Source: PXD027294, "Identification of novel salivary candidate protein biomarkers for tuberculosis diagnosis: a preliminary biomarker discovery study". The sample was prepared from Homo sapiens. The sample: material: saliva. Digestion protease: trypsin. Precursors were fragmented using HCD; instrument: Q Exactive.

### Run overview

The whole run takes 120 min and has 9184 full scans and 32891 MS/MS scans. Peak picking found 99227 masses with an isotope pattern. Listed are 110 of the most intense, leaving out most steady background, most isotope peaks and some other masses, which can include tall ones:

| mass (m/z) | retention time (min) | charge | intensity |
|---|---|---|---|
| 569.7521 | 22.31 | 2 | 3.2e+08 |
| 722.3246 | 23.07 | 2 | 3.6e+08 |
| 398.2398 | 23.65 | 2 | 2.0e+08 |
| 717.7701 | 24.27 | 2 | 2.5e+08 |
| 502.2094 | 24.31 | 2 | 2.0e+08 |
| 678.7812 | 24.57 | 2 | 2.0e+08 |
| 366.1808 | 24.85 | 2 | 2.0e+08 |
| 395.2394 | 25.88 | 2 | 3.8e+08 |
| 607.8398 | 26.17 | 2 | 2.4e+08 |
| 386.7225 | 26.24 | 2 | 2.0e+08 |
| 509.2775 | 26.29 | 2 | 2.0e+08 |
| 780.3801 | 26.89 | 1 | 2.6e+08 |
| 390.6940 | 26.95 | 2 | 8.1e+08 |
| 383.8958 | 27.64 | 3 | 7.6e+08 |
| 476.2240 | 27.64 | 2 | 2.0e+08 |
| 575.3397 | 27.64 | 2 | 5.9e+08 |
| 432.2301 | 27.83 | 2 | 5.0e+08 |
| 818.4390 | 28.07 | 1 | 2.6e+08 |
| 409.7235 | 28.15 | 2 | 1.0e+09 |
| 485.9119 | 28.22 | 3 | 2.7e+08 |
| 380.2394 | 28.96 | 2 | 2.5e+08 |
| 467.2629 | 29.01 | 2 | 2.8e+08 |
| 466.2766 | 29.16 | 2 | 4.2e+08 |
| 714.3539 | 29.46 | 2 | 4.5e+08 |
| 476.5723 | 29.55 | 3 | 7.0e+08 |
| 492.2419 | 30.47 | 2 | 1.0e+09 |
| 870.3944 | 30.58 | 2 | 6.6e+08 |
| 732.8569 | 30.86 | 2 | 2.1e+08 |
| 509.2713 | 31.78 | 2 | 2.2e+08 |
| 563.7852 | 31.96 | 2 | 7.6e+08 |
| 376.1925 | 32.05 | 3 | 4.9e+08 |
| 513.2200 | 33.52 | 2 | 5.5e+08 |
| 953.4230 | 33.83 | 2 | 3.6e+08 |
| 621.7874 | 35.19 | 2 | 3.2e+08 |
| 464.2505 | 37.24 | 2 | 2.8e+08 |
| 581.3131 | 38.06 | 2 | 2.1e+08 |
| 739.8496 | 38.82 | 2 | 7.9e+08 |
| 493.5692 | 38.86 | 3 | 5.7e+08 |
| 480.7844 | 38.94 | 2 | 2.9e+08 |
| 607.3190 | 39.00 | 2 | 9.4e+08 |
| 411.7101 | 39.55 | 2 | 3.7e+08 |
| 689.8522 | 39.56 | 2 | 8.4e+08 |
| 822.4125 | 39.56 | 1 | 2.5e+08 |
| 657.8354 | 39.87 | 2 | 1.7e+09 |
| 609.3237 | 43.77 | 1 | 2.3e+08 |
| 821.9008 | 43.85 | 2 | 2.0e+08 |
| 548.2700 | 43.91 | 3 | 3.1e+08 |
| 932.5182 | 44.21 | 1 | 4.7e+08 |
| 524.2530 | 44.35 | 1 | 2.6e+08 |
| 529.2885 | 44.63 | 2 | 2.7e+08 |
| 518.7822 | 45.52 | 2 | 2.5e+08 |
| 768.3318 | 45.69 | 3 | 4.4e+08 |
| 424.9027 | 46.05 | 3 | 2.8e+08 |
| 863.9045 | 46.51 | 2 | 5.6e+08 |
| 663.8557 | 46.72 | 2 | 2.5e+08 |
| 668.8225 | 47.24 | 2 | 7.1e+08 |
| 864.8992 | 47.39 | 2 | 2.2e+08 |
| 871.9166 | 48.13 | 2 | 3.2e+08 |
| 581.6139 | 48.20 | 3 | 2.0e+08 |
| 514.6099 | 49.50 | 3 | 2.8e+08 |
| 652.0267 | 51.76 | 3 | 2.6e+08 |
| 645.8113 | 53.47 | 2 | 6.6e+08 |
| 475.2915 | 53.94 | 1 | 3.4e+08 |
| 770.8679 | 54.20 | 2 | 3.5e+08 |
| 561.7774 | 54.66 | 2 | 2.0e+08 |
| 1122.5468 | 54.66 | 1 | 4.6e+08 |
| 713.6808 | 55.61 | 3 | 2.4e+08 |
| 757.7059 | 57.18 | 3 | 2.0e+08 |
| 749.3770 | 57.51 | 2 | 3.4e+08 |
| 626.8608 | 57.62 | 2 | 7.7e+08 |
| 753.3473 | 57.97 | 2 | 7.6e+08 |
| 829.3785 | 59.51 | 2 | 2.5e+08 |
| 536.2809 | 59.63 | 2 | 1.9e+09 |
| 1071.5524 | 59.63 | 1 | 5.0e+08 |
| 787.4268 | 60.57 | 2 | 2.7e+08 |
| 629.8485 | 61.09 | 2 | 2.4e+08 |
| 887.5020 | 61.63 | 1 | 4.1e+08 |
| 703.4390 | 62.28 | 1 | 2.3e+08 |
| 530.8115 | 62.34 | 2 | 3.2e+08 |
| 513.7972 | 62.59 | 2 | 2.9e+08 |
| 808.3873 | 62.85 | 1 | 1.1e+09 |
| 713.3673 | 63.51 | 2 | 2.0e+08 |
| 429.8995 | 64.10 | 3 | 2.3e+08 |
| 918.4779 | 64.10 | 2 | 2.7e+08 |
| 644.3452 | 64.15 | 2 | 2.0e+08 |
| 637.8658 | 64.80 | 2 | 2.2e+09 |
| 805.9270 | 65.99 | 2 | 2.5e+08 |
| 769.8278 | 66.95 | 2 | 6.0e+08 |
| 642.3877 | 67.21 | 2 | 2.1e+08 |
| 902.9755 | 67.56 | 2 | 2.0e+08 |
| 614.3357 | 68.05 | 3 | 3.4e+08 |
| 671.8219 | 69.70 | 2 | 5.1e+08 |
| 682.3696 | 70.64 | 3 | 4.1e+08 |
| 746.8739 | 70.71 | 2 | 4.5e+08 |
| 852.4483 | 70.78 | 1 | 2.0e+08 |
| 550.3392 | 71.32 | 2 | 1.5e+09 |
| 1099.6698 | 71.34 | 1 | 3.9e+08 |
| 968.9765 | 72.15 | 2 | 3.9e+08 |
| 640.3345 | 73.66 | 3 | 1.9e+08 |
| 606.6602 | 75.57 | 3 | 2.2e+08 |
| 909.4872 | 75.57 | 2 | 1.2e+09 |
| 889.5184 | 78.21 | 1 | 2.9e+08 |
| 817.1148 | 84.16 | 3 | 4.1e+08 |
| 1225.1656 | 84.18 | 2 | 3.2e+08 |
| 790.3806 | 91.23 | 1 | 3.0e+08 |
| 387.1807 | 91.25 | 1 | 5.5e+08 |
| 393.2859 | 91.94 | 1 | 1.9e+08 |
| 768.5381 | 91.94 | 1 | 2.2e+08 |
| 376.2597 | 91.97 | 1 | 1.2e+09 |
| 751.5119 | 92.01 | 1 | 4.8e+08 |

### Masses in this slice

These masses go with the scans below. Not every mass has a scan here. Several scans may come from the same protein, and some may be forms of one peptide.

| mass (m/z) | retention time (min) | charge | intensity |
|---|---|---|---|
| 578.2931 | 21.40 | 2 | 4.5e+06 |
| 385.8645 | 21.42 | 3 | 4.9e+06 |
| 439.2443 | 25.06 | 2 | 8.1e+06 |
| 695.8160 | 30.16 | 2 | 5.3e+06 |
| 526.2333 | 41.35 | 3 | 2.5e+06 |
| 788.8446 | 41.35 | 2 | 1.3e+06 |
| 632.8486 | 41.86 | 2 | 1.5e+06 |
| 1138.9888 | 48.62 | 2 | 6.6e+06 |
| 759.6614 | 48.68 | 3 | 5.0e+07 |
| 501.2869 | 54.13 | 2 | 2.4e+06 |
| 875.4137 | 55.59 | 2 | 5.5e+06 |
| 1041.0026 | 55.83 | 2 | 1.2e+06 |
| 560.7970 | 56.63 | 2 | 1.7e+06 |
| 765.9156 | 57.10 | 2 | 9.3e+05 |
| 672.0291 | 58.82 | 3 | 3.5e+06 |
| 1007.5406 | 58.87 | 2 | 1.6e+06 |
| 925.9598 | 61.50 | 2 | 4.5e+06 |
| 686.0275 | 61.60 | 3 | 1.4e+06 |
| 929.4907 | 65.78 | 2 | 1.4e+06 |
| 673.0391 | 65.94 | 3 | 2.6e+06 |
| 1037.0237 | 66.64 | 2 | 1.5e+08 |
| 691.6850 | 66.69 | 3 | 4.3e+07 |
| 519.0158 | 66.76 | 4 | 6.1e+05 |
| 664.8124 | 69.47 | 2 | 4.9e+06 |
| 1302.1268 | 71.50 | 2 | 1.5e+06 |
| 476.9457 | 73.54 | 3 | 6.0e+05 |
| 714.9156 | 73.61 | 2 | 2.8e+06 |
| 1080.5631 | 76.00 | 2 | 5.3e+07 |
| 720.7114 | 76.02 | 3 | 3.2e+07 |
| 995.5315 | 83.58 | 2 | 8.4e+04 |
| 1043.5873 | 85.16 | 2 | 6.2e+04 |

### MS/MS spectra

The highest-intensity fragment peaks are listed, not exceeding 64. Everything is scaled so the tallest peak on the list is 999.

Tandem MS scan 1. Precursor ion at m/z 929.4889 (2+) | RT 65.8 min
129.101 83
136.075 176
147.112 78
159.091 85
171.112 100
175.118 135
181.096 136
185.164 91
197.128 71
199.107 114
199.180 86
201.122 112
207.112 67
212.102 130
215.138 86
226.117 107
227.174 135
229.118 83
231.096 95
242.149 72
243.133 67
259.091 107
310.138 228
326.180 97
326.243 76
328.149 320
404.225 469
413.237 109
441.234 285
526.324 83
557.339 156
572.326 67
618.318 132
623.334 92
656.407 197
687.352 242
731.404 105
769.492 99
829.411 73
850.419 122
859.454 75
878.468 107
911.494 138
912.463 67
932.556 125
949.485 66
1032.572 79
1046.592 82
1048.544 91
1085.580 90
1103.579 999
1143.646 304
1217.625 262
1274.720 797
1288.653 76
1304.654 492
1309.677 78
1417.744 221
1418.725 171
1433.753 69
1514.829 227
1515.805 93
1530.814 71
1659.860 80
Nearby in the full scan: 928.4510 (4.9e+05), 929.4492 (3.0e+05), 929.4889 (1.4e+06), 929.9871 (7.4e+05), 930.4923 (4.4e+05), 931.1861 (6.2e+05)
Likeliest peptide: PTELLSNPQFIVDGATR (firm, 99%)
From: Calpain-1 catalytic subunit (CAPN1, P07384)
Annotated peaks: a2 (171.112) | y1 (175.118) | b2-H2O (181.096) | b2 (199.107) | int(LL-CO) (199.180) | int(LS) (201.122) | int(NP) (212.102) | int(EL-CO) (215.138) | int(PQ) (226.117) | int(LL) (227.174) | int(TE) (231.096) | int(EL) (243.133) | b3-H2O (310.138) | b3 (328.149) | y4 (404.225) | a4 (413.237) | b4 (441.234) | y6 (618.318) | b6-H2O (623.334) | y7 (731.404) | y8 (878.468) | y10-H2O (1085.580) | y10 (1103.579) | y11 (1217.625) | y12 (1304.654) | y13 (1417.744) | y14 (1530.814) | y15 (1659.860)

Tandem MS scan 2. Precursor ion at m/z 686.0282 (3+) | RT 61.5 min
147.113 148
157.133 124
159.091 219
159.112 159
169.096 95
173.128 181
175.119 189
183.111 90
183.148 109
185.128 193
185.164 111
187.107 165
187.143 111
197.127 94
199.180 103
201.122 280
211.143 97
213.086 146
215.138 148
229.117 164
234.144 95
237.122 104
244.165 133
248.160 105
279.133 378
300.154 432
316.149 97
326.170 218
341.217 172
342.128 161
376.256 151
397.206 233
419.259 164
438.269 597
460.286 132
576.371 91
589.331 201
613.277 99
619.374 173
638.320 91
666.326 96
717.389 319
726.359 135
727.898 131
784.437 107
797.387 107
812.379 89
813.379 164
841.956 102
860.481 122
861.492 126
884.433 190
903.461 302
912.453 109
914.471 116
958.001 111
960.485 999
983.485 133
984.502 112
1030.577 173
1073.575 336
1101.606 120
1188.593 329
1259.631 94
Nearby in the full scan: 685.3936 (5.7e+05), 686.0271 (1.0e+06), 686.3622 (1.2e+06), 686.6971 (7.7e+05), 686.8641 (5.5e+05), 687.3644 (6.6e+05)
Likeliest peptide: VSLDVNHFAPDELTVK[Carbamyl]TK (tentative, 40%)
From: Heat shock protein beta-1 (HSPB1, P04792), if the peptide is right
Annotated peaks: y1 (147.113) | a2 (159.112) | b2-H2O (169.096) | b2 (187.107) | y2 (248.160) | b4-H2O (397.206) | y3 (419.259) | y5 (619.374) | y7 (861.492) | b8 (912.453) | b9 (983.485) | y9 (1073.575)

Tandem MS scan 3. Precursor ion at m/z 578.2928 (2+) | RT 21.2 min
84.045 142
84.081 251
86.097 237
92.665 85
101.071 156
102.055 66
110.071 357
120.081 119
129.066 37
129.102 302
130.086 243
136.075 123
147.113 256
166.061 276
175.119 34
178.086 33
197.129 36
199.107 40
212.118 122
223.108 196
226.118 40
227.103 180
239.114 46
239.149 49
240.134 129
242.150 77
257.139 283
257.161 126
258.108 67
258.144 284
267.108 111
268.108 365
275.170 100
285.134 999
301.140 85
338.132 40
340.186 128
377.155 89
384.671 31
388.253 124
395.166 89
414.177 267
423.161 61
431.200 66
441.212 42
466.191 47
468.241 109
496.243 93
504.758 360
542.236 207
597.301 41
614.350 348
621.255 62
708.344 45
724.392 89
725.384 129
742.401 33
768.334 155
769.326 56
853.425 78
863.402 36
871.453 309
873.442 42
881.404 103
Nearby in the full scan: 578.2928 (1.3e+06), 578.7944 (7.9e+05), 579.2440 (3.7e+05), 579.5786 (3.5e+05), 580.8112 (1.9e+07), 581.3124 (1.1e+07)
Likeliest peptide: FHEQPELQK (firm, 99%)
From: Cystatin-SN (CST1, P01037) (or a close relative)
Annotated peaks: imm(E-H2O) (84.045) | imm(K-NH3) (84.081) | imm(L/I) (86.097) | imm(Q) (101.071) | imm(E) (102.055) | imm(H) (110.071) | imm(F) (120.081) | y1-H2O (129.102) | y1-NH3 (130.086) | y1 (147.113) | int(PE-CO) (199.107) | int(QP) (226.118) | int(PE) (227.103) | int(HE-CO) (239.114) | int(LQ) (242.150) | a2 (257.139) | y2-H2O (257.161) | int(EQ) (258.108) | y2-NH3 (258.144) | int(HE) (267.108) | y2 (275.170) | b2 (285.134) | int(PEL) (340.186) | int(HEQ-H2O) (377.155) | b6²⁺ (384.671) | y3 (388.253) | int(HEQ) (395.166) | b3 (414.177) | b7²⁺ (441.212) | int(QPEL) (468.241) | y8²⁺ (504.758) | b4 (542.236) | y5 (614.350) | y6-H2O (724.392) | y6-NH3 (725.384) | y6 (742.401) | b6 (768.334) | a7 (853.425) | b7-H2O (863.402) | y7 (871.453) | b7 (881.404)

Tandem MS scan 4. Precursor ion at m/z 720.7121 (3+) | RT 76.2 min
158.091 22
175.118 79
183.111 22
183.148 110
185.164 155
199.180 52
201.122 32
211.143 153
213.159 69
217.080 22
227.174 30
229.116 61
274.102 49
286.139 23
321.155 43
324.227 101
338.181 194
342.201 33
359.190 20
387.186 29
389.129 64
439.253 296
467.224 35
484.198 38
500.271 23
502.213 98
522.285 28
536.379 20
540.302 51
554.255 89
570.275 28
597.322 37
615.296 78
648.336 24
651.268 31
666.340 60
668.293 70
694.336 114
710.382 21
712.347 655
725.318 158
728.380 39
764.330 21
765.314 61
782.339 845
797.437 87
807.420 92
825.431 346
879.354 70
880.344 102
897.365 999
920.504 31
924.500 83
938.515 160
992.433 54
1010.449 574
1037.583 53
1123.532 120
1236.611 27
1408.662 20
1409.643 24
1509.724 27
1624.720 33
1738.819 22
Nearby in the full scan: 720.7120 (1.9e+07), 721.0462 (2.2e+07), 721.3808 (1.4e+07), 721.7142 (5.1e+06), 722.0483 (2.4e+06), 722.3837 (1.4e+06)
Likeliest peptide: LVPLLDTGDIIIDGGNSEYR (firm, 99%)
From: 6-phosphogluconate dehydrogenase, decarboxylating (PGD, P52209)
Annotated peaks: y1-NH3 (158.091) | y1 (175.118) | int(PL-CO) (183.148) | a2 (185.164) | int(LL-CO) (199.180) | int(LD-CO) (201.122) | int(PL) (211.143) | b2 (213.159) | int(DT) (217.080) | int(LL) (227.174) | int(LD) (229.116) | int(DTG) (274.102) | int(GDI) (286.139) | y2-NH3 (321.155) | int(PLL) (324.227) | y2 (338.181) | int(LLD) (342.201) | int(LDTG) (387.186) | int(DTGD) (389.129) | int(PLLD) (439.253) | y3 (467.224) | b5 (536.379) | int(PLLDT) (540.302) | y4 (554.255) | int(PLLDTG) (597.322) | y5-NH3 (651.268) | y5 (668.293) | y6 (725.318) | y7-H2O (764.330) | y7-NH3 (765.314) | y7 (782.339) | y8-H2O (879.354) | y8-NH3 (880.344) | y8 (897.365) | b9 (924.500) | y9-H2O (992.433) | y9 (1010.449) | b10 (1037.583) | y10 (1123.532) | y11 (1236.611) | y13 (1408.662) | y14 (1509.724)

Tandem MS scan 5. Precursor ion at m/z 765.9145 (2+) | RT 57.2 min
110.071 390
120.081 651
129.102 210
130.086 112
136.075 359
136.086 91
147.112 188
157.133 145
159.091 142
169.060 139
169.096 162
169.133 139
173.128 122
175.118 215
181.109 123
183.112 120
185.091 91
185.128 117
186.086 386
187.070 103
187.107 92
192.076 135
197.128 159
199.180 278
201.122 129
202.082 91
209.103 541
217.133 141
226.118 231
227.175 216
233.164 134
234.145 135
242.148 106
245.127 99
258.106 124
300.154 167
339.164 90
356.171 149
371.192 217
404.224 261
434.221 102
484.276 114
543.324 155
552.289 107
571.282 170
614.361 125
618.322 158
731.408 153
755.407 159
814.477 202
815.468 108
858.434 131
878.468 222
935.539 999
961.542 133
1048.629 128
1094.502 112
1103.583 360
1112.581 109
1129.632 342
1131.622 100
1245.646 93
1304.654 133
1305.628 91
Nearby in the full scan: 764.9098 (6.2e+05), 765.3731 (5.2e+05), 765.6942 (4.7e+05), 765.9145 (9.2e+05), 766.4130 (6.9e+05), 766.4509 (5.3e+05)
Compared with scan 1, the neutral mass is about 327.15 Da lighter. Shared peaks include scan 1's y1, y4, y6, y7, y8, y10 and y12.
Likeliest peptide: LLSNPQFIVDGATR (firm, 99%)
From: Calpain-1 catalytic subunit (CAPN1, P07384)
Annotated peaks: imm(F) (120.081) | y1 (175.118) | a2 (199.180) | b2 (227.175) | y4 (404.224) | y10²⁺ (552.289) | y6 (618.322) | y7 (731.408) | y8 (878.468) | y10 (1103.583) | y12 (1304.654)

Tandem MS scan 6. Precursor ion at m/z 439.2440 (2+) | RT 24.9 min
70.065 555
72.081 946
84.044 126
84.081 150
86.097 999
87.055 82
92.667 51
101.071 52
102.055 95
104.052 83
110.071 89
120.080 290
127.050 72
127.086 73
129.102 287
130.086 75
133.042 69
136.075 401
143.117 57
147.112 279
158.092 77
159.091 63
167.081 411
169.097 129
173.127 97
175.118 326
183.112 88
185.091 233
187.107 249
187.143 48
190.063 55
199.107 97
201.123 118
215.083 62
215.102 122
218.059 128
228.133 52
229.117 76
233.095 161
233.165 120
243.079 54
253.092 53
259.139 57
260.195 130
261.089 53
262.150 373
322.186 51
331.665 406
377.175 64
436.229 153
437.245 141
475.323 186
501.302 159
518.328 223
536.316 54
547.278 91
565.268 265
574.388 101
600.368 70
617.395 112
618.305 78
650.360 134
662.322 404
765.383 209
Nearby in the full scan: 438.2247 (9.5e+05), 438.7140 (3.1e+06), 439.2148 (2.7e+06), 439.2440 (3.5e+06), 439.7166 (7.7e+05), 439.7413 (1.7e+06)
Likeliest peptide: EMVSK[Carbamyl]LK (tentative, 60%)
From: 6-phosphogluconate dehydrogenase, decarboxylating (PGD, P52209), if the peptide is right
Annotated peaks: imm(V) (72.081) | imm(E-H2O) (84.044) | imm(K-NH3) (84.081) | imm(L/I) (86.097) | a1 (102.055) | imm(M) (104.052) | y1-H2O (129.102) | y1-NH3 (130.086) | y1 (147.112) | a2 (233.095) | b2-H2O (243.079) | y2 (260.195) | b2 (261.089) | y4-NH3 (501.302) | y4 (518.328) | y5-NH3 (600.368) | y5 (617.395)

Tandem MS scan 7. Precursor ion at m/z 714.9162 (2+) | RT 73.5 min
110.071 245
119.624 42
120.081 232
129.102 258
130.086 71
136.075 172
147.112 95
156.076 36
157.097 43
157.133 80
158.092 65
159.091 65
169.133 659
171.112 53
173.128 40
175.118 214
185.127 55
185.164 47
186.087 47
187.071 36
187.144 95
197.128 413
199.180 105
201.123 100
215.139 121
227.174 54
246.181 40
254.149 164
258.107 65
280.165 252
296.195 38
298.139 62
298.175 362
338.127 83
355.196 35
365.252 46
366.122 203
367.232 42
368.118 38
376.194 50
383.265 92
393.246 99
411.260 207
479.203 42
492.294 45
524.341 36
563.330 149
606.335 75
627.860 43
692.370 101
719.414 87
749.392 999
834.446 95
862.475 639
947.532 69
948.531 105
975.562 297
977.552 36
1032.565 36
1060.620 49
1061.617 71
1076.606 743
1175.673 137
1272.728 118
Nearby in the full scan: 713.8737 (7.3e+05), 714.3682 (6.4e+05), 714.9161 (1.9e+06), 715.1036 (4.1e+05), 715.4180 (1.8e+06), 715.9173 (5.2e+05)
Likeliest peptide: GVPVTLIGEAVFAR (firm, 99%)
From: 6-phosphogluconate dehydrogenase, decarboxylating (PGD, P52209)
Annotated peaks: imm(F) (120.081) | a2 (129.102) | b2 (157.097) | y1-NH3 (158.092) | int(VP-CO) (169.133) | int(IG) (171.112) | int(VT-CO) (173.128) | y1 (175.118) | int(GE) (187.071) | int(TL-CO) (187.144) | int(VP) (197.128) | int(LI-CO) (199.180) | int(VT) (201.123) | int(TL) (215.139) | int(LI) (227.174) | b3 (254.149) | int(GEA) (258.107) | int(PVT-H2O) (280.165) | int(VPV) (296.195) | int(PVT) (298.175) | y3-NH3 (376.194) | int(PVTL) (411.260) | y4 (492.294) | int(PVTLI) (524.341) | y5 (563.330) | y12-H2O²⁺ (627.860) | y6 (692.370) | y7 (749.392) | y8 (862.475) | y9 (975.562) | y10 (1076.606) | y11 (1175.673) | y12 (1272.728)

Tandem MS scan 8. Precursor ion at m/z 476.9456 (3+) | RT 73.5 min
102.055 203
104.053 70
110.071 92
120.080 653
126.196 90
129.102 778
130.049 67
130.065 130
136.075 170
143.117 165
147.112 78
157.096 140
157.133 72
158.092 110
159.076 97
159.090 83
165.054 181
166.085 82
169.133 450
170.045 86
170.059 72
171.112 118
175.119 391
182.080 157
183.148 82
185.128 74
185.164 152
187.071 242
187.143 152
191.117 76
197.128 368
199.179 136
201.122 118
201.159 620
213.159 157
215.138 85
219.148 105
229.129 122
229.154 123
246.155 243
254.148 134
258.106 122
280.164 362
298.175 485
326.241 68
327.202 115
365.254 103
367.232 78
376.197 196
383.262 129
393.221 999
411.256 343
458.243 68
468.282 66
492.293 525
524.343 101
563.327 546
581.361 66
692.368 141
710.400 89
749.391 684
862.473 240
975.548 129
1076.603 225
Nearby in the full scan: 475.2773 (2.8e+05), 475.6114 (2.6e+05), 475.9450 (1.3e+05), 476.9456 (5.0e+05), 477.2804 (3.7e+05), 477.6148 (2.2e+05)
Same neutral mass as scan 7, in a different charge state and at about the same time. Recurring here: that scan's y1, y4, y5, y6, y7, y8, y9 and y10.
Likeliest peptide: GVPVTLIGEAVFAR (firm, 99%)
From: 6-phosphogluconate dehydrogenase, decarboxylating (PGD, P52209)
Annotated peaks: imm(E) (102.055) | imm(F) (120.080) | a2 (129.102) | int(IG-CO) (143.117) | b2 (157.096) | y1-NH3 (158.092) | int(GE-CO) (159.076) | int(VP-CO) (169.133) | int(IG) (171.112) | y1 (175.119) | int(GE) (187.071) | int(TL-CO) (187.143) | int(VP) (197.128) | int(VT) (201.122) | int(TL) (215.138) | y2-NH3 (229.129) | y2 (246.155) | b3 (254.148) | int(GEA) (258.106) | int(PVT-H2O) (280.164) | int(PVT) (298.175) | y3-NH3 (376.197) | y3 (393.221) | int(PVTL) (411.256) | y4 (492.293) | int(PVTLI) (524.343) | y5 (563.327) | int(PVTLIG) (581.361) | y6 (692.368) | y7 (749.391) | y8 (862.473) | y9 (975.548) | y10 (1076.603)

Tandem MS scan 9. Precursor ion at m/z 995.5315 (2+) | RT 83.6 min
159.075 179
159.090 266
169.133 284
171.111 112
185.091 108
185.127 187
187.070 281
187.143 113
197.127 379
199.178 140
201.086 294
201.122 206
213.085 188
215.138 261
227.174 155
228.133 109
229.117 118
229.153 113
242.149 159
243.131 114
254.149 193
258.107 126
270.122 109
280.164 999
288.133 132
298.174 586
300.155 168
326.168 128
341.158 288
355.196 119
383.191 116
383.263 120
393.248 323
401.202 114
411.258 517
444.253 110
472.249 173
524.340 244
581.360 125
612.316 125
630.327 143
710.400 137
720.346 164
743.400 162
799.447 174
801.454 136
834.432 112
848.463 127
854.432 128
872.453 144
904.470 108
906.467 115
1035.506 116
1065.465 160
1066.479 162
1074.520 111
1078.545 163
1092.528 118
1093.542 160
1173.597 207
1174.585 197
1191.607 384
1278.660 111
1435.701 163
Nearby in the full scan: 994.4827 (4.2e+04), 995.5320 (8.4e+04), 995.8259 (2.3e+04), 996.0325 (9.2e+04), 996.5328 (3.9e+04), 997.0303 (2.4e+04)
Likeliest peptide: WTAISALEYGVPVTLIGEA (good, 90%)
From: 6-phosphogluconate dehydrogenase, decarboxylating (PGD, P52209)
Annotated peaks: imm(W) (159.090) | y2-H2O (201.086) | int(GVP) (254.149) | y3-H2O (258.107) | b2-H2O (270.122) | int(PVT-H2O) (280.164) | b2 (288.133) | int(PVT) (298.174) | int(IGE) (300.155) | b3-H2O (341.158) | int(SALE) (401.202) | int(PVTL) (411.258) | b4 (472.249) | int(PVTLI) (524.340) | int(PVTLIG) (581.360) | b6-H2O (612.316) | b6 (630.327) | b7 (743.400) | y8 (799.447) | b8-H2O (854.432) | b8 (872.453) | b9 (1035.506) | b10-H2O (1074.520) | b10 (1092.528) | b11-H2O (1173.597) | b11 (1191.607)

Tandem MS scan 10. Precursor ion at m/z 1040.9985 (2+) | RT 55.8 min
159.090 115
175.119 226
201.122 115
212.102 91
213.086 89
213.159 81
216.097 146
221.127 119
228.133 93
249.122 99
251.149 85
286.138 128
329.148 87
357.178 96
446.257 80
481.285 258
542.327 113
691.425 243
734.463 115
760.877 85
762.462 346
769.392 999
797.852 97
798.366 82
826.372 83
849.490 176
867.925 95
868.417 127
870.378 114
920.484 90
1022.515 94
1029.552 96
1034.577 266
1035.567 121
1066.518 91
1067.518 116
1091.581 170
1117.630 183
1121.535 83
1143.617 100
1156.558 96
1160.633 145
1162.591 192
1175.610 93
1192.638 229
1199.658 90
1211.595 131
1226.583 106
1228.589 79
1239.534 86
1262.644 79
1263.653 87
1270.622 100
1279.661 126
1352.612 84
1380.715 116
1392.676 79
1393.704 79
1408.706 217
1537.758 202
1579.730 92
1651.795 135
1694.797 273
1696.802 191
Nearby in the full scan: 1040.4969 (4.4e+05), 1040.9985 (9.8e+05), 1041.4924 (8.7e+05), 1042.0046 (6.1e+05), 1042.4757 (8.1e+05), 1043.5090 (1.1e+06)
Likeliest peptide: RPLNPLASGQGTSEENTFY (firm, 99%)
From: ERO1-like protein alpha (ERO1A, Q96HE7)
Annotated peaks: int(NP) (212.102) | int(NT) (216.097) | int(TF-CO) (221.127) | int(LN) (228.133) | int(TF) (249.122) | y2 (329.148) | b4 (481.285) | b6 (691.425) | a7 (734.463) | b15-NH3²⁺ (760.877) | b7 (762.462) | b15²⁺ (769.392) | b8 (849.490) | b17-H2O²⁺ (867.925) | b17-NH3²⁺ (868.417) | b10 (1034.577) | b11 (1091.581) | b12-NH3 (1175.610) | b12 (1192.638) | b13-NH3 (1262.644) | b13-NH3 iso1 (1263.653) | b13 (1279.661) | a14 (1380.715) | b14 (1408.706) | b15 (1537.758) | b16 (1651.795)

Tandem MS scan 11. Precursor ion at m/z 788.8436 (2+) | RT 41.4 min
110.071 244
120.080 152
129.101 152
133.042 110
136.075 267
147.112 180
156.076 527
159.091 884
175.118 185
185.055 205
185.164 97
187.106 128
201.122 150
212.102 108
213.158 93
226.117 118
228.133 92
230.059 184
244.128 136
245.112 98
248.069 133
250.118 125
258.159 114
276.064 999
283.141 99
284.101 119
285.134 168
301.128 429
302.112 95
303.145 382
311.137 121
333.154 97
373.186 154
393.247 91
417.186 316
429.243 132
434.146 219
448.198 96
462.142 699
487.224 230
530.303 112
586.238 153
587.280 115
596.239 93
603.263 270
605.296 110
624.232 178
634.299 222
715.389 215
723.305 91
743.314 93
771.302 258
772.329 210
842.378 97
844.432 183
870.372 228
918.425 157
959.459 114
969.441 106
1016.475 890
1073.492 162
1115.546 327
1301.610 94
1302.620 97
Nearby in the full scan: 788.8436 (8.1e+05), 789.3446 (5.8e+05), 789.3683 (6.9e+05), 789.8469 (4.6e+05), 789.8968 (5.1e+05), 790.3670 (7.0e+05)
Likeliest peptide: C[Carbamidomethyl]DWVGDEGAGHFVK (firm, 99%)
From: 6-phosphogluconate dehydrogenase, decarboxylating (PGD, P52209)
Annotated peaks: imm(H) (110.071) | imm(F) (120.080) | y1-H2O (129.101) | a1 (133.042) | y1 (147.112) | imm(W) (159.091) | a2 (248.069) | b2 (276.064) | int(HF) (285.134) | int(DW) (302.112) | y3 (393.247) | a3 (434.146) | b3 (462.142) | y4 (530.303) | y7 (715.389) | y8 (844.432) | y9 (959.459) | y10 (1016.475) | y11 (1115.546) | y12 (1301.610) | y12 iso1 (1302.620)

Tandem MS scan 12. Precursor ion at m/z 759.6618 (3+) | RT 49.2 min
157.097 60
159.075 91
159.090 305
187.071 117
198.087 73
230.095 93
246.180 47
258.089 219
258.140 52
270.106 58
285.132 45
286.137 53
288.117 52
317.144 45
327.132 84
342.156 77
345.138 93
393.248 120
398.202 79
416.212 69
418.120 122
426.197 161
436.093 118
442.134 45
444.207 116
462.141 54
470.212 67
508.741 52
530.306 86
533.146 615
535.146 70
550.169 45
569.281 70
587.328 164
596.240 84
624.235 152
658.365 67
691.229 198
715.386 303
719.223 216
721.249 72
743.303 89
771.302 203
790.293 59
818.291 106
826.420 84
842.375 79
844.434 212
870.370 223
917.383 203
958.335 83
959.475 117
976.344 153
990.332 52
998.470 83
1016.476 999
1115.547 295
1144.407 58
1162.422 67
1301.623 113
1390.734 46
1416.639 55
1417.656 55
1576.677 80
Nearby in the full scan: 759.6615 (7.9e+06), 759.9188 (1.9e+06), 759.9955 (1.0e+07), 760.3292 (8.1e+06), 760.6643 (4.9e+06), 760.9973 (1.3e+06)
Against scan 11, the neutral mass is about 700.29 Da heavier. The peaks in common include that scan's y3, y4, y7, y8, y10, y11 and y12. Moved by the same mass: that scan's b2 to 976.344 (b9 here), b3 to 1162.422 (b10 here).
Likeliest peptide: VGTGEPC[Carbamidomethyl]C[Carbamidomethyl]DWVGDEGAGHFVK (firm, 99%)
From: 6-phosphogluconate dehydrogenase, decarboxylating (PGD, P52209)
Annotated peaks: b2 (157.097) | int(GT) (159.075) | imm(W) (159.090) | int(GE) (187.071) | int(PC[Carbamidomethyl]-CO) (230.095) | y2 (246.180) | int(PC[Carbamidomethyl]) (258.089) | b3 (258.140) | int(TGE-H2O) (270.106) | int(HF) (285.132) | int(TGE) (288.117) | int(GHF) (342.156) | int(GTGE) (345.138) | y3 (393.248) | a5 (416.212) | int(PC[Carbamidomethyl]C[Carbamidomethyl]) (418.120) | b5-H2O (426.197) | int(C[Carbamidomethyl]C[Carbamidomethyl]D) (436.093) | b5 (444.207) | int(C[Carbamidomethyl]DW) (462.141) | y10²⁺ (508.741) | y4 (530.306) | int(PC[Carbamidomethyl]C[Carbamidomethyl]D) (533.146) | y5 (587.328) | y6 (658.365) | y7 (715.386) | int(PC[Carbamidomethyl]C[Carbamidomethyl]DW) (719.223) | int(PC[Carbamidomethyl]C[Carbamidomethyl]DWV) (818.291) | y8-H2O (826.420) | y8 (844.434) | y16²⁺ (917.383) | b9-H2O (958.335) | b9 (976.344) | y10-H2O (998.470) | y10 (1016.476) | y11 (1115.547) | b10-H2O (1144.407) | b10 (1162.422) | y12 (1301.623) | y13 (1416.639) | y14 (1576.677)

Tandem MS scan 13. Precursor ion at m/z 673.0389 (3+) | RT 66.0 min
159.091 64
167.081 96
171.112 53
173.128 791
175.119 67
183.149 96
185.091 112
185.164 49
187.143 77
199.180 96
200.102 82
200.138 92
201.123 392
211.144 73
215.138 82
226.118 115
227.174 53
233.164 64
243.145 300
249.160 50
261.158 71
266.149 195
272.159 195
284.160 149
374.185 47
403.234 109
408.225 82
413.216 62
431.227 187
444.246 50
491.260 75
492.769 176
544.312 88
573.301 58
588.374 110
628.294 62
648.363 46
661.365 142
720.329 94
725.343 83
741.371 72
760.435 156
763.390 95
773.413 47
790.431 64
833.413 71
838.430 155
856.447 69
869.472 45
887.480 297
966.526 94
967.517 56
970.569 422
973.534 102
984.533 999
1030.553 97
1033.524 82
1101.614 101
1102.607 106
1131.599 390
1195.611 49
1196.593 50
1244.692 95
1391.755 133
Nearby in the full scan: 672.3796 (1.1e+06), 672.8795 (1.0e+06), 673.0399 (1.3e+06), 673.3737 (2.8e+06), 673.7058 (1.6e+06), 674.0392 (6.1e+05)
Likeliest peptide: NKFKYLIDHPVSLTGAGR selected as M+1 (tentative, 60%)
From: Axonemal dynein light chain domain-containing protein 1 (AXDND1, Q5T1B0), if the peptide is right
Annotated peaks: y1 (175.119) | b2-NH3 (226.118) | b2 (243.145) | y7 (661.365) | y8 (760.435) | y16²⁺ (887.480)

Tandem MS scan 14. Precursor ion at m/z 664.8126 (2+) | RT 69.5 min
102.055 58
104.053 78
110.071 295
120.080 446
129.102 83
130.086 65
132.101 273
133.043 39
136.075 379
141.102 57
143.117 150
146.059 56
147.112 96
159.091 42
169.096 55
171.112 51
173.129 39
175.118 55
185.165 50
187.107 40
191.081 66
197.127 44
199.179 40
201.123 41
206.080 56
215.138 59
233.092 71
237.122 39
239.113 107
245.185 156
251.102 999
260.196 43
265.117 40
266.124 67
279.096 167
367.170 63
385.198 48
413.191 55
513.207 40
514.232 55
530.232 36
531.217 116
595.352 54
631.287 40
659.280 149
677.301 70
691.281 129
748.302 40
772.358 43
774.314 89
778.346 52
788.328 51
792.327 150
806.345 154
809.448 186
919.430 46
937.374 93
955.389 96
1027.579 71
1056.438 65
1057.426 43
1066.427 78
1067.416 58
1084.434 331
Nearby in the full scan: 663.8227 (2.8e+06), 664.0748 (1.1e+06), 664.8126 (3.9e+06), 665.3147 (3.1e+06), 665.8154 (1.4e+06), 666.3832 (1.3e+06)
Likeliest peptide: DYFGAHTYELL (firm, 99%)
From: 6-phosphogluconate dehydrogenase, decarboxylating (PGD, P52209)
Annotated peaks: imm(E) (102.055) | imm(H) (110.071) | imm(F) (120.080) | y1 (132.101) | imm(Y) (136.075) | int(TY-CO) (237.122) | int(HT) (239.113) | y2 (245.185) | a2 (251.102) | int(TY) (265.117) | int(GAH) (266.124) | b2 (279.096) | int(GAHT) (367.170) | int(FGAH) (413.191) | int(HTYE) (531.217) | b6 (691.281) | b7-H2O (774.314) | b7 (792.327) | b8-H2O (937.374) | b8 (955.389) | a9 (1056.438) | b9-H2O (1066.427) | b9 (1084.434)

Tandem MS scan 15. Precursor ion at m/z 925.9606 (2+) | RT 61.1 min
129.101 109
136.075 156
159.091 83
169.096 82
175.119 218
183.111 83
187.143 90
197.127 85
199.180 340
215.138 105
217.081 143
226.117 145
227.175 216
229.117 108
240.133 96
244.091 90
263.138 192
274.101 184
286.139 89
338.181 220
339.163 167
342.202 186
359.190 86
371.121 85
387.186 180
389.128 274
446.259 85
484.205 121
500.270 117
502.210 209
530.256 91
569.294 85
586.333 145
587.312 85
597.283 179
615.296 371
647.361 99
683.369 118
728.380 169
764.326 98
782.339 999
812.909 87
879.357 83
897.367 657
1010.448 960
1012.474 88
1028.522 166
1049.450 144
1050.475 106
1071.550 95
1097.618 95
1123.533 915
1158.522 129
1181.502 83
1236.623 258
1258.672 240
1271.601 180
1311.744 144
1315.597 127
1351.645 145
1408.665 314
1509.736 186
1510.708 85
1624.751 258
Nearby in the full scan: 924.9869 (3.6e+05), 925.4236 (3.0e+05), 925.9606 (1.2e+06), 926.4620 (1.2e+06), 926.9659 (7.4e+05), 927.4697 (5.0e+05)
Against scan 4, this peptide measures about 309.21 Da lighter. Shared peaks include scan 4's y1, y2, y7, y8, y9, y10, y11 and y13. Moved by the same mass: that scan's b5 to 227.175 (b2 here), b9 to 615.296 (b6 here), b10 to 728.380 (b7 here).
Likeliest peptide: LLDTGDIIIDGGNSEYR (firm, 99%)
From: 6-phosphogluconate dehydrogenase, decarboxylating (PGD, P52209)
Annotated peaks: imm(Y) (136.075) | y1 (175.119) | a2 (199.180) | int(DT) (217.081) | b2 (227.175) | int(LD) (229.117) | int(DTG) (274.101) | int(GDI) (286.139) | y2 (338.181) | b3 (342.202) | int(LDTG) (387.186) | int(DTGD) (389.128) | b5 (500.270) | b6-H2O (597.283) | b6 (615.296) | b7 (728.380) | y7-H2O (764.326) | y7 (782.339) | y8-H2O (879.357) | y8 (897.367) | y9 (1010.448) | y10 (1123.533) | y11 (1236.623) | y12 (1351.645) | y13 (1408.665) | y15 (1624.751)

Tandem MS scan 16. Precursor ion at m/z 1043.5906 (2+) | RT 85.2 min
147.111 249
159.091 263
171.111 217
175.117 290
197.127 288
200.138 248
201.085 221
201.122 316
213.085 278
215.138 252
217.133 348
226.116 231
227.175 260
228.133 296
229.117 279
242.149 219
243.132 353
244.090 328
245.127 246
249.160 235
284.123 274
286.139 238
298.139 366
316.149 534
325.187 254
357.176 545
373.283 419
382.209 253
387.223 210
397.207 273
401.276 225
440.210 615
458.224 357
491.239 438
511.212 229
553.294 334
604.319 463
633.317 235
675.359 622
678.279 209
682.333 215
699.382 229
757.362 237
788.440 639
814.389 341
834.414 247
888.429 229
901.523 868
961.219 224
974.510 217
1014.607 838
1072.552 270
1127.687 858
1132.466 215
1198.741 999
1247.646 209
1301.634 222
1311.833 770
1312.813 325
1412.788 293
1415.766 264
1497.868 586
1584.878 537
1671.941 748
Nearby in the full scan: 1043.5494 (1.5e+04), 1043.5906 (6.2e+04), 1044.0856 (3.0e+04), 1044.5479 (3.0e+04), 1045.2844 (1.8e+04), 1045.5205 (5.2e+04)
Likeliest peptide: LSDVSSGELALIILALGVC[Carbamidomethyl]R (good, 90%)
From: Transcobalamin-1 (TCN1, P20061)
Annotated peaks: int(LG) (171.111) | y1 (175.117) | b2 (201.122) | int(EL-CO) (215.138) | int(LI) (227.175) | int(ALG) (242.149) | int(EL) (243.132) | b3-H2O (298.139) | b3 (316.149) | b4-H2O (397.207) | y4 (491.239) | y5 (604.319) | y6 (675.359) | y7 (788.440) | b9 (888.429) | y8 (901.523) | y9 (1014.607) | b11 (1072.552) | y10 (1127.687) | y11 (1198.741) | y12 (1311.833) | y14 (1497.868) | y15 (1584.878) | y16 (1671.941)

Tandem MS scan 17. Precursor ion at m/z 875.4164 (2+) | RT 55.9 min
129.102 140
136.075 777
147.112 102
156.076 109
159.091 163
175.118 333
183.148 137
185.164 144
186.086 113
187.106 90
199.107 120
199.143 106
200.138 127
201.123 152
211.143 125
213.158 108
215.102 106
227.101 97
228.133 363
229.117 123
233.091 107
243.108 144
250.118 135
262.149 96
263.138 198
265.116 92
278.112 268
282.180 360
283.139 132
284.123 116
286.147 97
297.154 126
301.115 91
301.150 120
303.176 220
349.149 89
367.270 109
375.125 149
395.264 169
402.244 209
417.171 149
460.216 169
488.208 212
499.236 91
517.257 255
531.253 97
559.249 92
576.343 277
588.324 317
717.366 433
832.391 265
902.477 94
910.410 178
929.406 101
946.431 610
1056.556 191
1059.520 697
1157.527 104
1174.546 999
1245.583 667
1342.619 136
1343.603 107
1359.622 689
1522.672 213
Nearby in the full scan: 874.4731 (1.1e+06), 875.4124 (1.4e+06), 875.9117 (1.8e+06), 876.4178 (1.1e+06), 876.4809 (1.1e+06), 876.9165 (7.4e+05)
Likeliest peptide: GGIYNADLNDEWVQR (firm, 99%)
From: Cystatin-SN (CST1, P01037)
Annotated peaks: imm(Y) (136.075) | imm(W) (159.091) | y1 (175.118) | int(NA) (186.086) | a3 (200.138) | int(DL-CO) (201.123) | b3 (228.133) | int(DL) (229.117) | int(YN-CO) (250.118) | int(YN) (278.112) | y2-NH3 (286.147) | int(NAD) (301.115) | y2 (303.176) | int(YNA) (349.149) | y3 (402.244) | b5-NH3 (488.208) | b6-NH3 (559.249) | y4 (588.324) | y5 (717.366) | y6 (832.391) | y7-NH3 (929.406) | y7 (946.431) | y8 (1059.520) | y9-NH3 (1157.527) | y9 (1174.546) | y10 (1245.583) | y11 (1359.622)

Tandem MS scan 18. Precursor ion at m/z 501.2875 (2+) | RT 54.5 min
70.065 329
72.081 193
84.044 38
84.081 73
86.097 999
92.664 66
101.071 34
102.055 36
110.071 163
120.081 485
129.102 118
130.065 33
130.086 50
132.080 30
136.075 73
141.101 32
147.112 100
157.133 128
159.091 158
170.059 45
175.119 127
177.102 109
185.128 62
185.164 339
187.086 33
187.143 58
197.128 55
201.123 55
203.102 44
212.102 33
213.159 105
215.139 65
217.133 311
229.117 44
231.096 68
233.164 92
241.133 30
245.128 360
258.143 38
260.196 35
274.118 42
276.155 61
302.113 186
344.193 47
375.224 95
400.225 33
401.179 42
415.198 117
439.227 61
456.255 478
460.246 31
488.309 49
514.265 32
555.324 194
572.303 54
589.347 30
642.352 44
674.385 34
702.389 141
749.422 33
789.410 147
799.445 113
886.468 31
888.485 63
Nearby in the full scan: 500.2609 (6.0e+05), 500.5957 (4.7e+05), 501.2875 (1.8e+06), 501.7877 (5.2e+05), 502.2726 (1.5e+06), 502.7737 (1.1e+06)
Likeliest peptide: EVK[Carbamyl]NLVEK (fair, 75%)
From: Protein-arginine deiminase type-2 (PADI2, Q9Y2J8), if the peptide is right
Annotated peaks: imm(V) (72.081) | imm(E-H2O) (84.044) | imm(K-NH3) (84.081) | imm(L/I) (86.097) | a1 (102.055) | y1-H2O (129.102) | y1-NH3 (130.086) | y1 (147.112) | a2 (201.123) | b2 (229.117) | y2-H2O (258.143) | y2 (276.155) | y3 (375.224) | b3 (400.225) | y4 (488.309) | b4 (514.265)

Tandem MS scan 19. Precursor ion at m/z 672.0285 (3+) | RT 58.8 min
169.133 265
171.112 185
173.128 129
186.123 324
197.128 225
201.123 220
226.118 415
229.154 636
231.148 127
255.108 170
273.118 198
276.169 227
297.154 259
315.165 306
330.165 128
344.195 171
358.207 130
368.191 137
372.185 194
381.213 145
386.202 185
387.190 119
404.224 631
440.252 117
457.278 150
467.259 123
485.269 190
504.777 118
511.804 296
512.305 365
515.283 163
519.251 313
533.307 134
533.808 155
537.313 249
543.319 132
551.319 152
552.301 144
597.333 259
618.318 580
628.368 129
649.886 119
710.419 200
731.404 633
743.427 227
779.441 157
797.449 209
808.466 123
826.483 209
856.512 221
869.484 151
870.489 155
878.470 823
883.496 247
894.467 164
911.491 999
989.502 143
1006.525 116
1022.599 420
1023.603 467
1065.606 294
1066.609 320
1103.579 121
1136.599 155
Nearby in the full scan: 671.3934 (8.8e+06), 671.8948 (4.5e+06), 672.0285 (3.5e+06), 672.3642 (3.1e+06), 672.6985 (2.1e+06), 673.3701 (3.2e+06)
Against scan 1, this peptide measures about 156.10 Da heavier. Recurring here: scan 1's y4, y6, y7, y8 and y10. Moved by the same mass: that scan's b4 to 597.333 (b5 here).
Likeliest peptide: RPTELLSNPQFIVDGATR (firm, 99%)
From: Calpain-1 catalytic subunit (CAPN1, P07384)
Annotated peaks: y2 (276.169) | y4 (404.224) | b9²⁺ (504.777) | y5 (519.251) | b5 (597.333) | y6 (618.318) | b6 (710.419) | y7 (731.404) | b7-H2O (779.441) | b7 (797.449) | y8 (878.470) | a8 (883.496) | b8-NH3 (894.467) | b8 (911.491) | y9-NH3 (989.502) | y9 (1006.525) | y10 (1103.579) | b10 (1136.599)
Apparently also in the isolation window: LGGSAVISLEGKPL (2+, m/z 670.89): b2 (171.112) | y2 (229.154) | b4 (315.165) | b5 (386.202) | b6 (485.269) | y7 (743.427) | y8 (856.512)

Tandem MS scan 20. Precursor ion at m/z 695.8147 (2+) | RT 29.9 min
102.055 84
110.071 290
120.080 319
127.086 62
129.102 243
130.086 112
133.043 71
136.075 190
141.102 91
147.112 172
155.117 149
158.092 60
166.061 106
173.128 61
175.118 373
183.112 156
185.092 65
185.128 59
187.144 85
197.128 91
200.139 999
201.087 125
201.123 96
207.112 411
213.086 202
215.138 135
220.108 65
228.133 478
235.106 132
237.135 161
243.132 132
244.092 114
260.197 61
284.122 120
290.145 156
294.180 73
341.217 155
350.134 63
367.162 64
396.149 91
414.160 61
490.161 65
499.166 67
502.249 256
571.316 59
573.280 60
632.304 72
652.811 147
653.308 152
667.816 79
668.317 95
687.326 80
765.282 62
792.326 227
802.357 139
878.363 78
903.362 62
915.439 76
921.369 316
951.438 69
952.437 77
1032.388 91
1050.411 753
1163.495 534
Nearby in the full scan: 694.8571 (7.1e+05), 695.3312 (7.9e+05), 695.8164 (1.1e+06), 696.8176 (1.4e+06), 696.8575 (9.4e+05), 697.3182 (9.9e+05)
Likeliest peptide: NLIEEC[Carbamidomethyl]EQAER (firm, 99%)
From: ERO1-like protein alpha (ERO1A, Q96HE7)
Annotated peaks: imm(E) (102.055) | imm(C(cam)) (133.043) | y1-NH3 (158.092) | y1 (175.118) | a2 (200.139) | b2 (228.133) | b3 (341.217) | y5 (632.304) | y6 (792.326) | y7-H2O (903.362) | y7 (921.369) | y8 (1050.411) | y9 (1163.495)

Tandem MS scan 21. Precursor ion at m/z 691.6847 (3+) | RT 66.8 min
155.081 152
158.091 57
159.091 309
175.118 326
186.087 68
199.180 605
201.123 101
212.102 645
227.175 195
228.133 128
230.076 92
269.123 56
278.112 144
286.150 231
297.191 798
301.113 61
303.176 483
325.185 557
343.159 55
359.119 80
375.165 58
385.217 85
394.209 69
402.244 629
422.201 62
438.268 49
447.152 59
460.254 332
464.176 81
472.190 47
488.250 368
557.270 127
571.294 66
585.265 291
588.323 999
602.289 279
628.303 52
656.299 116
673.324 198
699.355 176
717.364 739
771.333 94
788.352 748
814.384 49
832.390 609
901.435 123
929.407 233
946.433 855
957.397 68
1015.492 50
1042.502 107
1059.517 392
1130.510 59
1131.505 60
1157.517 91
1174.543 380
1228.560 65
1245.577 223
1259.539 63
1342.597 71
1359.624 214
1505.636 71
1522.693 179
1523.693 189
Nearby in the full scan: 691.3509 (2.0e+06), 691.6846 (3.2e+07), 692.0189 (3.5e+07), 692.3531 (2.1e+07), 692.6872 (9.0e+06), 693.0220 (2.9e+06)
Relative to scan 17, this peptide measures about 323.21 Da heavier. Recurring here: that scan's y4, y5, y6, y7, y8, y9, y10 and y11.
Likeliest peptide: IIPGGIYNADLNDEWVQR (firm, 99%)
From: Cystatin-SN (CST1, P01037)
Annotated peaks: int(PG) (155.081) | y1-NH3 (158.091) | imm(W) (159.091) | y1 (175.118) | int(NA) (186.087) | a2 (199.180) | int(PGG) (212.102) | b2 (227.175) | int(LN) (228.133) | int(ND) (230.076) | int(YN) (278.112) | y2-NH3 (286.150) | int(NAD) (301.113) | y2 (303.176) | int(IPGG) (325.185) | int(DLN) (343.159) | int(NDE) (359.119) | y3-NH3 (385.217) | y3 (402.244) | b5 (438.268) | int(YNAD) (464.176) | int(PGGIY) (488.250) | y4-NH3 (571.294) | y4 (588.323) | int(PGGIYN) (602.289) | y5-H2O (699.355) | y5 (717.364) | y6-H2O (814.384) | y6 (832.390) | y7-NH3 (929.407) | y7 (946.433) | y8 (1059.517) | y9-NH3 (1157.517) | y9 (1174.543) | y10-NH3 (1228.560) | y10 (1245.577) | y11-NH3 (1342.597) | y11 (1359.624) | y12 (1522.693) | y12 iso1 (1523.693)

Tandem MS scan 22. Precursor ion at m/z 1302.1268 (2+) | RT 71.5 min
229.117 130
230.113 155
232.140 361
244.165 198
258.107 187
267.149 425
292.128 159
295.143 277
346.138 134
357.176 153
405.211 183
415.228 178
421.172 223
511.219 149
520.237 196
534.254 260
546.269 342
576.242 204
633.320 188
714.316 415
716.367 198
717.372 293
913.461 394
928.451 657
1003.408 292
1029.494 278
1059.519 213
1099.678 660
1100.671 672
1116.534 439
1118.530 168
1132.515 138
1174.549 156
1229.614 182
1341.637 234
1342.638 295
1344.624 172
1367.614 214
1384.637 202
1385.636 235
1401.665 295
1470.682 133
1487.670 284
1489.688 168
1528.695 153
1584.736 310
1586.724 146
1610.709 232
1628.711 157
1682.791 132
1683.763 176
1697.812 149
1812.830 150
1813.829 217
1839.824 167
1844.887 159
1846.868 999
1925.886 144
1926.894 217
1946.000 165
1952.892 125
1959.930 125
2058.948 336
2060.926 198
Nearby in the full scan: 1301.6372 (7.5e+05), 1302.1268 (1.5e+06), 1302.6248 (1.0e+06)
Likeliest peptide: EEDRIIPGGIYNADLNDEWVQR selected as M+1 (tentative, 40%)
From: Cystatin-SN (CST1, P01037), if the peptide is right
Annotated peaks: y5 (717.372) | y8 (1059.519) | y9 (1174.549) | y16 (1846.868) | y17 (1959.930)

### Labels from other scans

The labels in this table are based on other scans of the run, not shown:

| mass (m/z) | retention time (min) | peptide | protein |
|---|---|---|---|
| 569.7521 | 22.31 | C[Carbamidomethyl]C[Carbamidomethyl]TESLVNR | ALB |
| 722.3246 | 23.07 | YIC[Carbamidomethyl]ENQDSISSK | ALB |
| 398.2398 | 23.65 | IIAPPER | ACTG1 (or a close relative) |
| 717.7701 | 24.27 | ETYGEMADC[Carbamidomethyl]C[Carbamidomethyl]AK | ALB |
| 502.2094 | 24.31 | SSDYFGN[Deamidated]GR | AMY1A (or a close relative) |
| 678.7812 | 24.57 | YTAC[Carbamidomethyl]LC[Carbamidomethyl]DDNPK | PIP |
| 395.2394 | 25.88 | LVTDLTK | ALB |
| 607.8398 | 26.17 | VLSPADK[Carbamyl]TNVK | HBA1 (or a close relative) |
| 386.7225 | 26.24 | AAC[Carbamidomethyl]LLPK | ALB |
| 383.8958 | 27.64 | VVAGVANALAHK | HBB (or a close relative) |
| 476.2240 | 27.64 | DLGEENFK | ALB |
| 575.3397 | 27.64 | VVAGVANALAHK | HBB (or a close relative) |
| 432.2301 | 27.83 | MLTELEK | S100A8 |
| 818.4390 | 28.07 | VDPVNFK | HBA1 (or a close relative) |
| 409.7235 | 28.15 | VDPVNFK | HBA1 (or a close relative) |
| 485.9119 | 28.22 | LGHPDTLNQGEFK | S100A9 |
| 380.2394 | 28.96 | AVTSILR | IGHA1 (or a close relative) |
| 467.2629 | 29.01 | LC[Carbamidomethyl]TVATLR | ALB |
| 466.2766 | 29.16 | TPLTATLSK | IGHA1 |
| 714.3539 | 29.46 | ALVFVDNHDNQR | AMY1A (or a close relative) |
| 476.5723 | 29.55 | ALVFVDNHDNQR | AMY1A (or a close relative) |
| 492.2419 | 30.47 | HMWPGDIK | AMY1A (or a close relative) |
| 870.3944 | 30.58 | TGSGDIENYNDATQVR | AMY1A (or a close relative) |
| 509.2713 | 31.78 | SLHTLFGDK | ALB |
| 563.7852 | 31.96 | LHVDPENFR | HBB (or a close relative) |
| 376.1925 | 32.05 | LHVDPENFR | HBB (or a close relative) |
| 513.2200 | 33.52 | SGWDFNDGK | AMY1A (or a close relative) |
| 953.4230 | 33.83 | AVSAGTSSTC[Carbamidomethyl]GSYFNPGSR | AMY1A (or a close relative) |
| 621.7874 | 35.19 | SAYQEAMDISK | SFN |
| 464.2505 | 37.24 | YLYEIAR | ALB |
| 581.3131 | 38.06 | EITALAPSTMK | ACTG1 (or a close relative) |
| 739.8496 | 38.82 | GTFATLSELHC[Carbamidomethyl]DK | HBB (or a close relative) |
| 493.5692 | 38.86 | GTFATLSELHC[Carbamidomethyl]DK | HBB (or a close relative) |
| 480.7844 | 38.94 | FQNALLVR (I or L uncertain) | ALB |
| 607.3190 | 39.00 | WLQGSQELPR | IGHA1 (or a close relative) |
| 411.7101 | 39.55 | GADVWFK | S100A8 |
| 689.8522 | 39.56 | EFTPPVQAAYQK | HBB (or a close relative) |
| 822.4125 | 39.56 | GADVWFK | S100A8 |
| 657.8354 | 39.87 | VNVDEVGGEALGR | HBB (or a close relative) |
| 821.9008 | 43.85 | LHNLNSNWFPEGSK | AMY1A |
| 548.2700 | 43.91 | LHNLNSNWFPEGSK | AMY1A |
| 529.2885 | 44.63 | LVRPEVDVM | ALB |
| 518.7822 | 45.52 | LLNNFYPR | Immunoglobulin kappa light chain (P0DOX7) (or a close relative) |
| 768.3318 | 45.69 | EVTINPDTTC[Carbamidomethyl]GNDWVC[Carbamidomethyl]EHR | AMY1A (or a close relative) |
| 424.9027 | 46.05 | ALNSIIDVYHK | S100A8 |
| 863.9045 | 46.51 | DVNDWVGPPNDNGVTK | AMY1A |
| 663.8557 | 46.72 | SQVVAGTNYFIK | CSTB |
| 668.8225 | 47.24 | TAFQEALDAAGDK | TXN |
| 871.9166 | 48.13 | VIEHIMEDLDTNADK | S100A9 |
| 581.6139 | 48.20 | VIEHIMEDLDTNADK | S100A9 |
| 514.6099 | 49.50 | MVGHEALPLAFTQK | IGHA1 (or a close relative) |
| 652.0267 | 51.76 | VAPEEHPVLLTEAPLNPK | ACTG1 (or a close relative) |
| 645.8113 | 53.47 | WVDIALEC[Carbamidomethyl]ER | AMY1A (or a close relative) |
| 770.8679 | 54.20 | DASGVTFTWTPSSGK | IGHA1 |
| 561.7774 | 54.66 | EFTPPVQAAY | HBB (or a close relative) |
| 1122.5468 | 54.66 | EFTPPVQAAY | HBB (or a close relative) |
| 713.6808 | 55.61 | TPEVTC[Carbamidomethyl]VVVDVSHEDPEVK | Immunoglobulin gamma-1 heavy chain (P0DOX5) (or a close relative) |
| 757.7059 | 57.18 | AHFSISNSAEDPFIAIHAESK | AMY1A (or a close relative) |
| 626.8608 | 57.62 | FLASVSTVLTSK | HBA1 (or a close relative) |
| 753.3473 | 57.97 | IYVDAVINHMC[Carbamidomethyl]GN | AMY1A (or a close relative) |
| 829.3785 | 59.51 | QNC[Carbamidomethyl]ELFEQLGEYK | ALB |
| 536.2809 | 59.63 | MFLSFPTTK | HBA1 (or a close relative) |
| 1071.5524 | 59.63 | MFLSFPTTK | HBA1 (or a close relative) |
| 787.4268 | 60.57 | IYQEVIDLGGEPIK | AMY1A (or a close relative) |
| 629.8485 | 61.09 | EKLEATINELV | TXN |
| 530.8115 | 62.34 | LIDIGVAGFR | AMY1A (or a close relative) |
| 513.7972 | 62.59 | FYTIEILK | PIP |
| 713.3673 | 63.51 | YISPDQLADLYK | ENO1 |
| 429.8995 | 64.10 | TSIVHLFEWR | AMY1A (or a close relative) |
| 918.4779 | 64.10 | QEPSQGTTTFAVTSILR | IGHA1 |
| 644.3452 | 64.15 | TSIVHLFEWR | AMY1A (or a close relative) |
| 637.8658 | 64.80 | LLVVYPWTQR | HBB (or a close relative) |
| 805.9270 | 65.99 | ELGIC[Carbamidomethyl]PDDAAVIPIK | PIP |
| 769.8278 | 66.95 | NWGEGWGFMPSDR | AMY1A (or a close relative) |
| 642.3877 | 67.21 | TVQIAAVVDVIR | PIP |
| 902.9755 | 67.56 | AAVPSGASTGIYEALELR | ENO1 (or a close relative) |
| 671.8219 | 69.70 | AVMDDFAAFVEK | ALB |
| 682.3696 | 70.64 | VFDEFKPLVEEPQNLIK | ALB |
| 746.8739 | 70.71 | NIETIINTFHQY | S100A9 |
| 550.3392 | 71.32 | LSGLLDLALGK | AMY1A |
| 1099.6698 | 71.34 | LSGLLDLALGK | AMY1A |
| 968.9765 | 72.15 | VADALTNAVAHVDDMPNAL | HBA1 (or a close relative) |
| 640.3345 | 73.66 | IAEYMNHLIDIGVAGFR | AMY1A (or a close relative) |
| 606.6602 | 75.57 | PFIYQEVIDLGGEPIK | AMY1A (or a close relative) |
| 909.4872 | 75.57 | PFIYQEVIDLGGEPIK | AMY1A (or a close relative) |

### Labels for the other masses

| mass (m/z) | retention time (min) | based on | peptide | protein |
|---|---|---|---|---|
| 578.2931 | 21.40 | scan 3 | FHEQPELQK | CST1 (or a close relative) |
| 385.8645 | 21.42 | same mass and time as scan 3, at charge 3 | FHEQPELQK | CST1 (or a close relative) |
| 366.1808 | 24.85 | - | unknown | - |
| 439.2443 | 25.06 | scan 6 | EMVSK[Carbamyl]LK (uncertain) | PGD, if the peptide is right |
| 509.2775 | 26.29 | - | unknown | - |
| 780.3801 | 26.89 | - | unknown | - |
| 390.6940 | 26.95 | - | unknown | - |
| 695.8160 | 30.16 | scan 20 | NLIEEC[Carbamidomethyl]EQAER | ERO1A |
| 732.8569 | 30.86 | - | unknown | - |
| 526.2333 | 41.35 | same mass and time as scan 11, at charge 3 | C[Carbamidomethyl]DWVGDEGAGHFVK | PGD |
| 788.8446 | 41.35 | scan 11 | C[Carbamidomethyl]DWVGDEGAGHFVK | PGD |
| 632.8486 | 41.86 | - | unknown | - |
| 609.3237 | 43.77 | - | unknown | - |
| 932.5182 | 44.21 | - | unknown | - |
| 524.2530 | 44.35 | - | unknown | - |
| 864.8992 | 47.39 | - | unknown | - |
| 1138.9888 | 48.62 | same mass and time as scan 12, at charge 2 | VGTGEPC[Carbamidomethyl]C[Carbamidomethyl]DWVGDEGAGHFVK | PGD |
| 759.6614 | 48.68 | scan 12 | VGTGEPC[Carbamidomethyl]C[Carbamidomethyl]DWVGDEGAGHFVK | PGD |
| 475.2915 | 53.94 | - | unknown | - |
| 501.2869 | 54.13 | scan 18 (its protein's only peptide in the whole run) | EVK[Carbamyl]NLVEK (uncertain) | PADI2, if the peptide is right (rests on one peptide) |
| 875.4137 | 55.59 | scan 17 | GGIYNADLNDEWVQR | CST1 |
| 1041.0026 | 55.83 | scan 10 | RPLNPLASGQGTSEENTFY | ERO1A |
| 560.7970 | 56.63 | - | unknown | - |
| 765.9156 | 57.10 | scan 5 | LLSNPQFIVDGATR | CAPN1 |
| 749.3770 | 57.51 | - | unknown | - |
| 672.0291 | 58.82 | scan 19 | RPTELLSNPQFIVDGATR | CAPN1 |
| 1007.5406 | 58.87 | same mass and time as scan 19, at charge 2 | RPTELLSNPQFIVDGATR | CAPN1 |
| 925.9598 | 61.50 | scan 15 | LLDTGDIIIDGGNSEYR | PGD |
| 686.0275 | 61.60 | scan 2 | VSLDVNHFAPDELTVK[Carbamyl]TK (only a guess) | HSPB1, if the peptide is right |
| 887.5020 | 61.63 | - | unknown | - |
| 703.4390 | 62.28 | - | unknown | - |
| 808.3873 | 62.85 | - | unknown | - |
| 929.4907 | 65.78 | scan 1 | PTELLSNPQFIVDGATR | CAPN1 |
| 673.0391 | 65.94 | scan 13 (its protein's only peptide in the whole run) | NKFKYLIDHPVSLTGAGR selected as M+1 (uncertain) | AXDND1, if the peptide is right (rests on one peptide) |
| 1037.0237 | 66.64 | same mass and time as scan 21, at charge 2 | IIPGGIYNADLNDEWVQR | CST1 |
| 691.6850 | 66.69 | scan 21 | IIPGGIYNADLNDEWVQR | CST1 |
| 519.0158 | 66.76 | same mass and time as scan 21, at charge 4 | IIPGGIYNADLNDEWVQR | CST1 |
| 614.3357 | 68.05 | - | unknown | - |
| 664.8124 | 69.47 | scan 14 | DYFGAHTYELL | PGD |
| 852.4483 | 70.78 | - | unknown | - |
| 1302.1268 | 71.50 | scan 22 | EEDRIIPGGIYNADLNDEWVQR selected as M+1 (only a guess) | CST1, if the peptide is right |
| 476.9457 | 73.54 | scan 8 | GVPVTLIGEAVFAR | PGD |
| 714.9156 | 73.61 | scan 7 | GVPVTLIGEAVFAR | PGD |
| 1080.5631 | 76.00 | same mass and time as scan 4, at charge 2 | LVPLLDTGDIIIDGGNSEYR | PGD |
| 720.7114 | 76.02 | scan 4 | LVPLLDTGDIIIDGGNSEYR | PGD |
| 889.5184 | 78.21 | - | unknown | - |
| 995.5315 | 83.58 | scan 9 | WTAISALEYGVPVTLIGEA | PGD |
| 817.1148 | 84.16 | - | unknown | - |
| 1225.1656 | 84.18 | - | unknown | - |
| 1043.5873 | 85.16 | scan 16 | LSDVSSGELALIILALGVC[Carbamidomethyl]R | TCN1 |
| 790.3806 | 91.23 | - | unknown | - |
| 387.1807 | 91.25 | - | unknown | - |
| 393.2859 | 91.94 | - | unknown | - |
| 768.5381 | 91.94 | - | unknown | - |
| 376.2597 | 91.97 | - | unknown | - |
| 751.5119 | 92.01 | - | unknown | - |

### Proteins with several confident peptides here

- Scans 1, 5 and 19: 3 peptides of Calpain-1 catalytic subunit (CAPN1, P07384). These scans cover residues 87-104 of its 714 residues.
- Scans 3, 17 and 21: 3 peptides of Cystatin-SN (CST1, P01037). These scans cover residues 29-46 and 106-114 of its 141 residues. 1 of the peptides could also come from a close relative. Scan 22 may belong here too.
- Scans 4, 7, 8, 9, 11, 12, 14 and 15: 7 peptides of 6-phosphogluconate dehydrogenase, decarboxylating (PGD, P52209). These scans cover residues 88-107, 164-184, 266-288 and 448-458 of its 483 residues. Scan 6 may belong here too.
- Scans 10 and 20: 2 peptides of ERO1-like protein alpha (ERO1A, Q96HE7). These scans cover residues 126-136 and 216-234 of its 468 residues.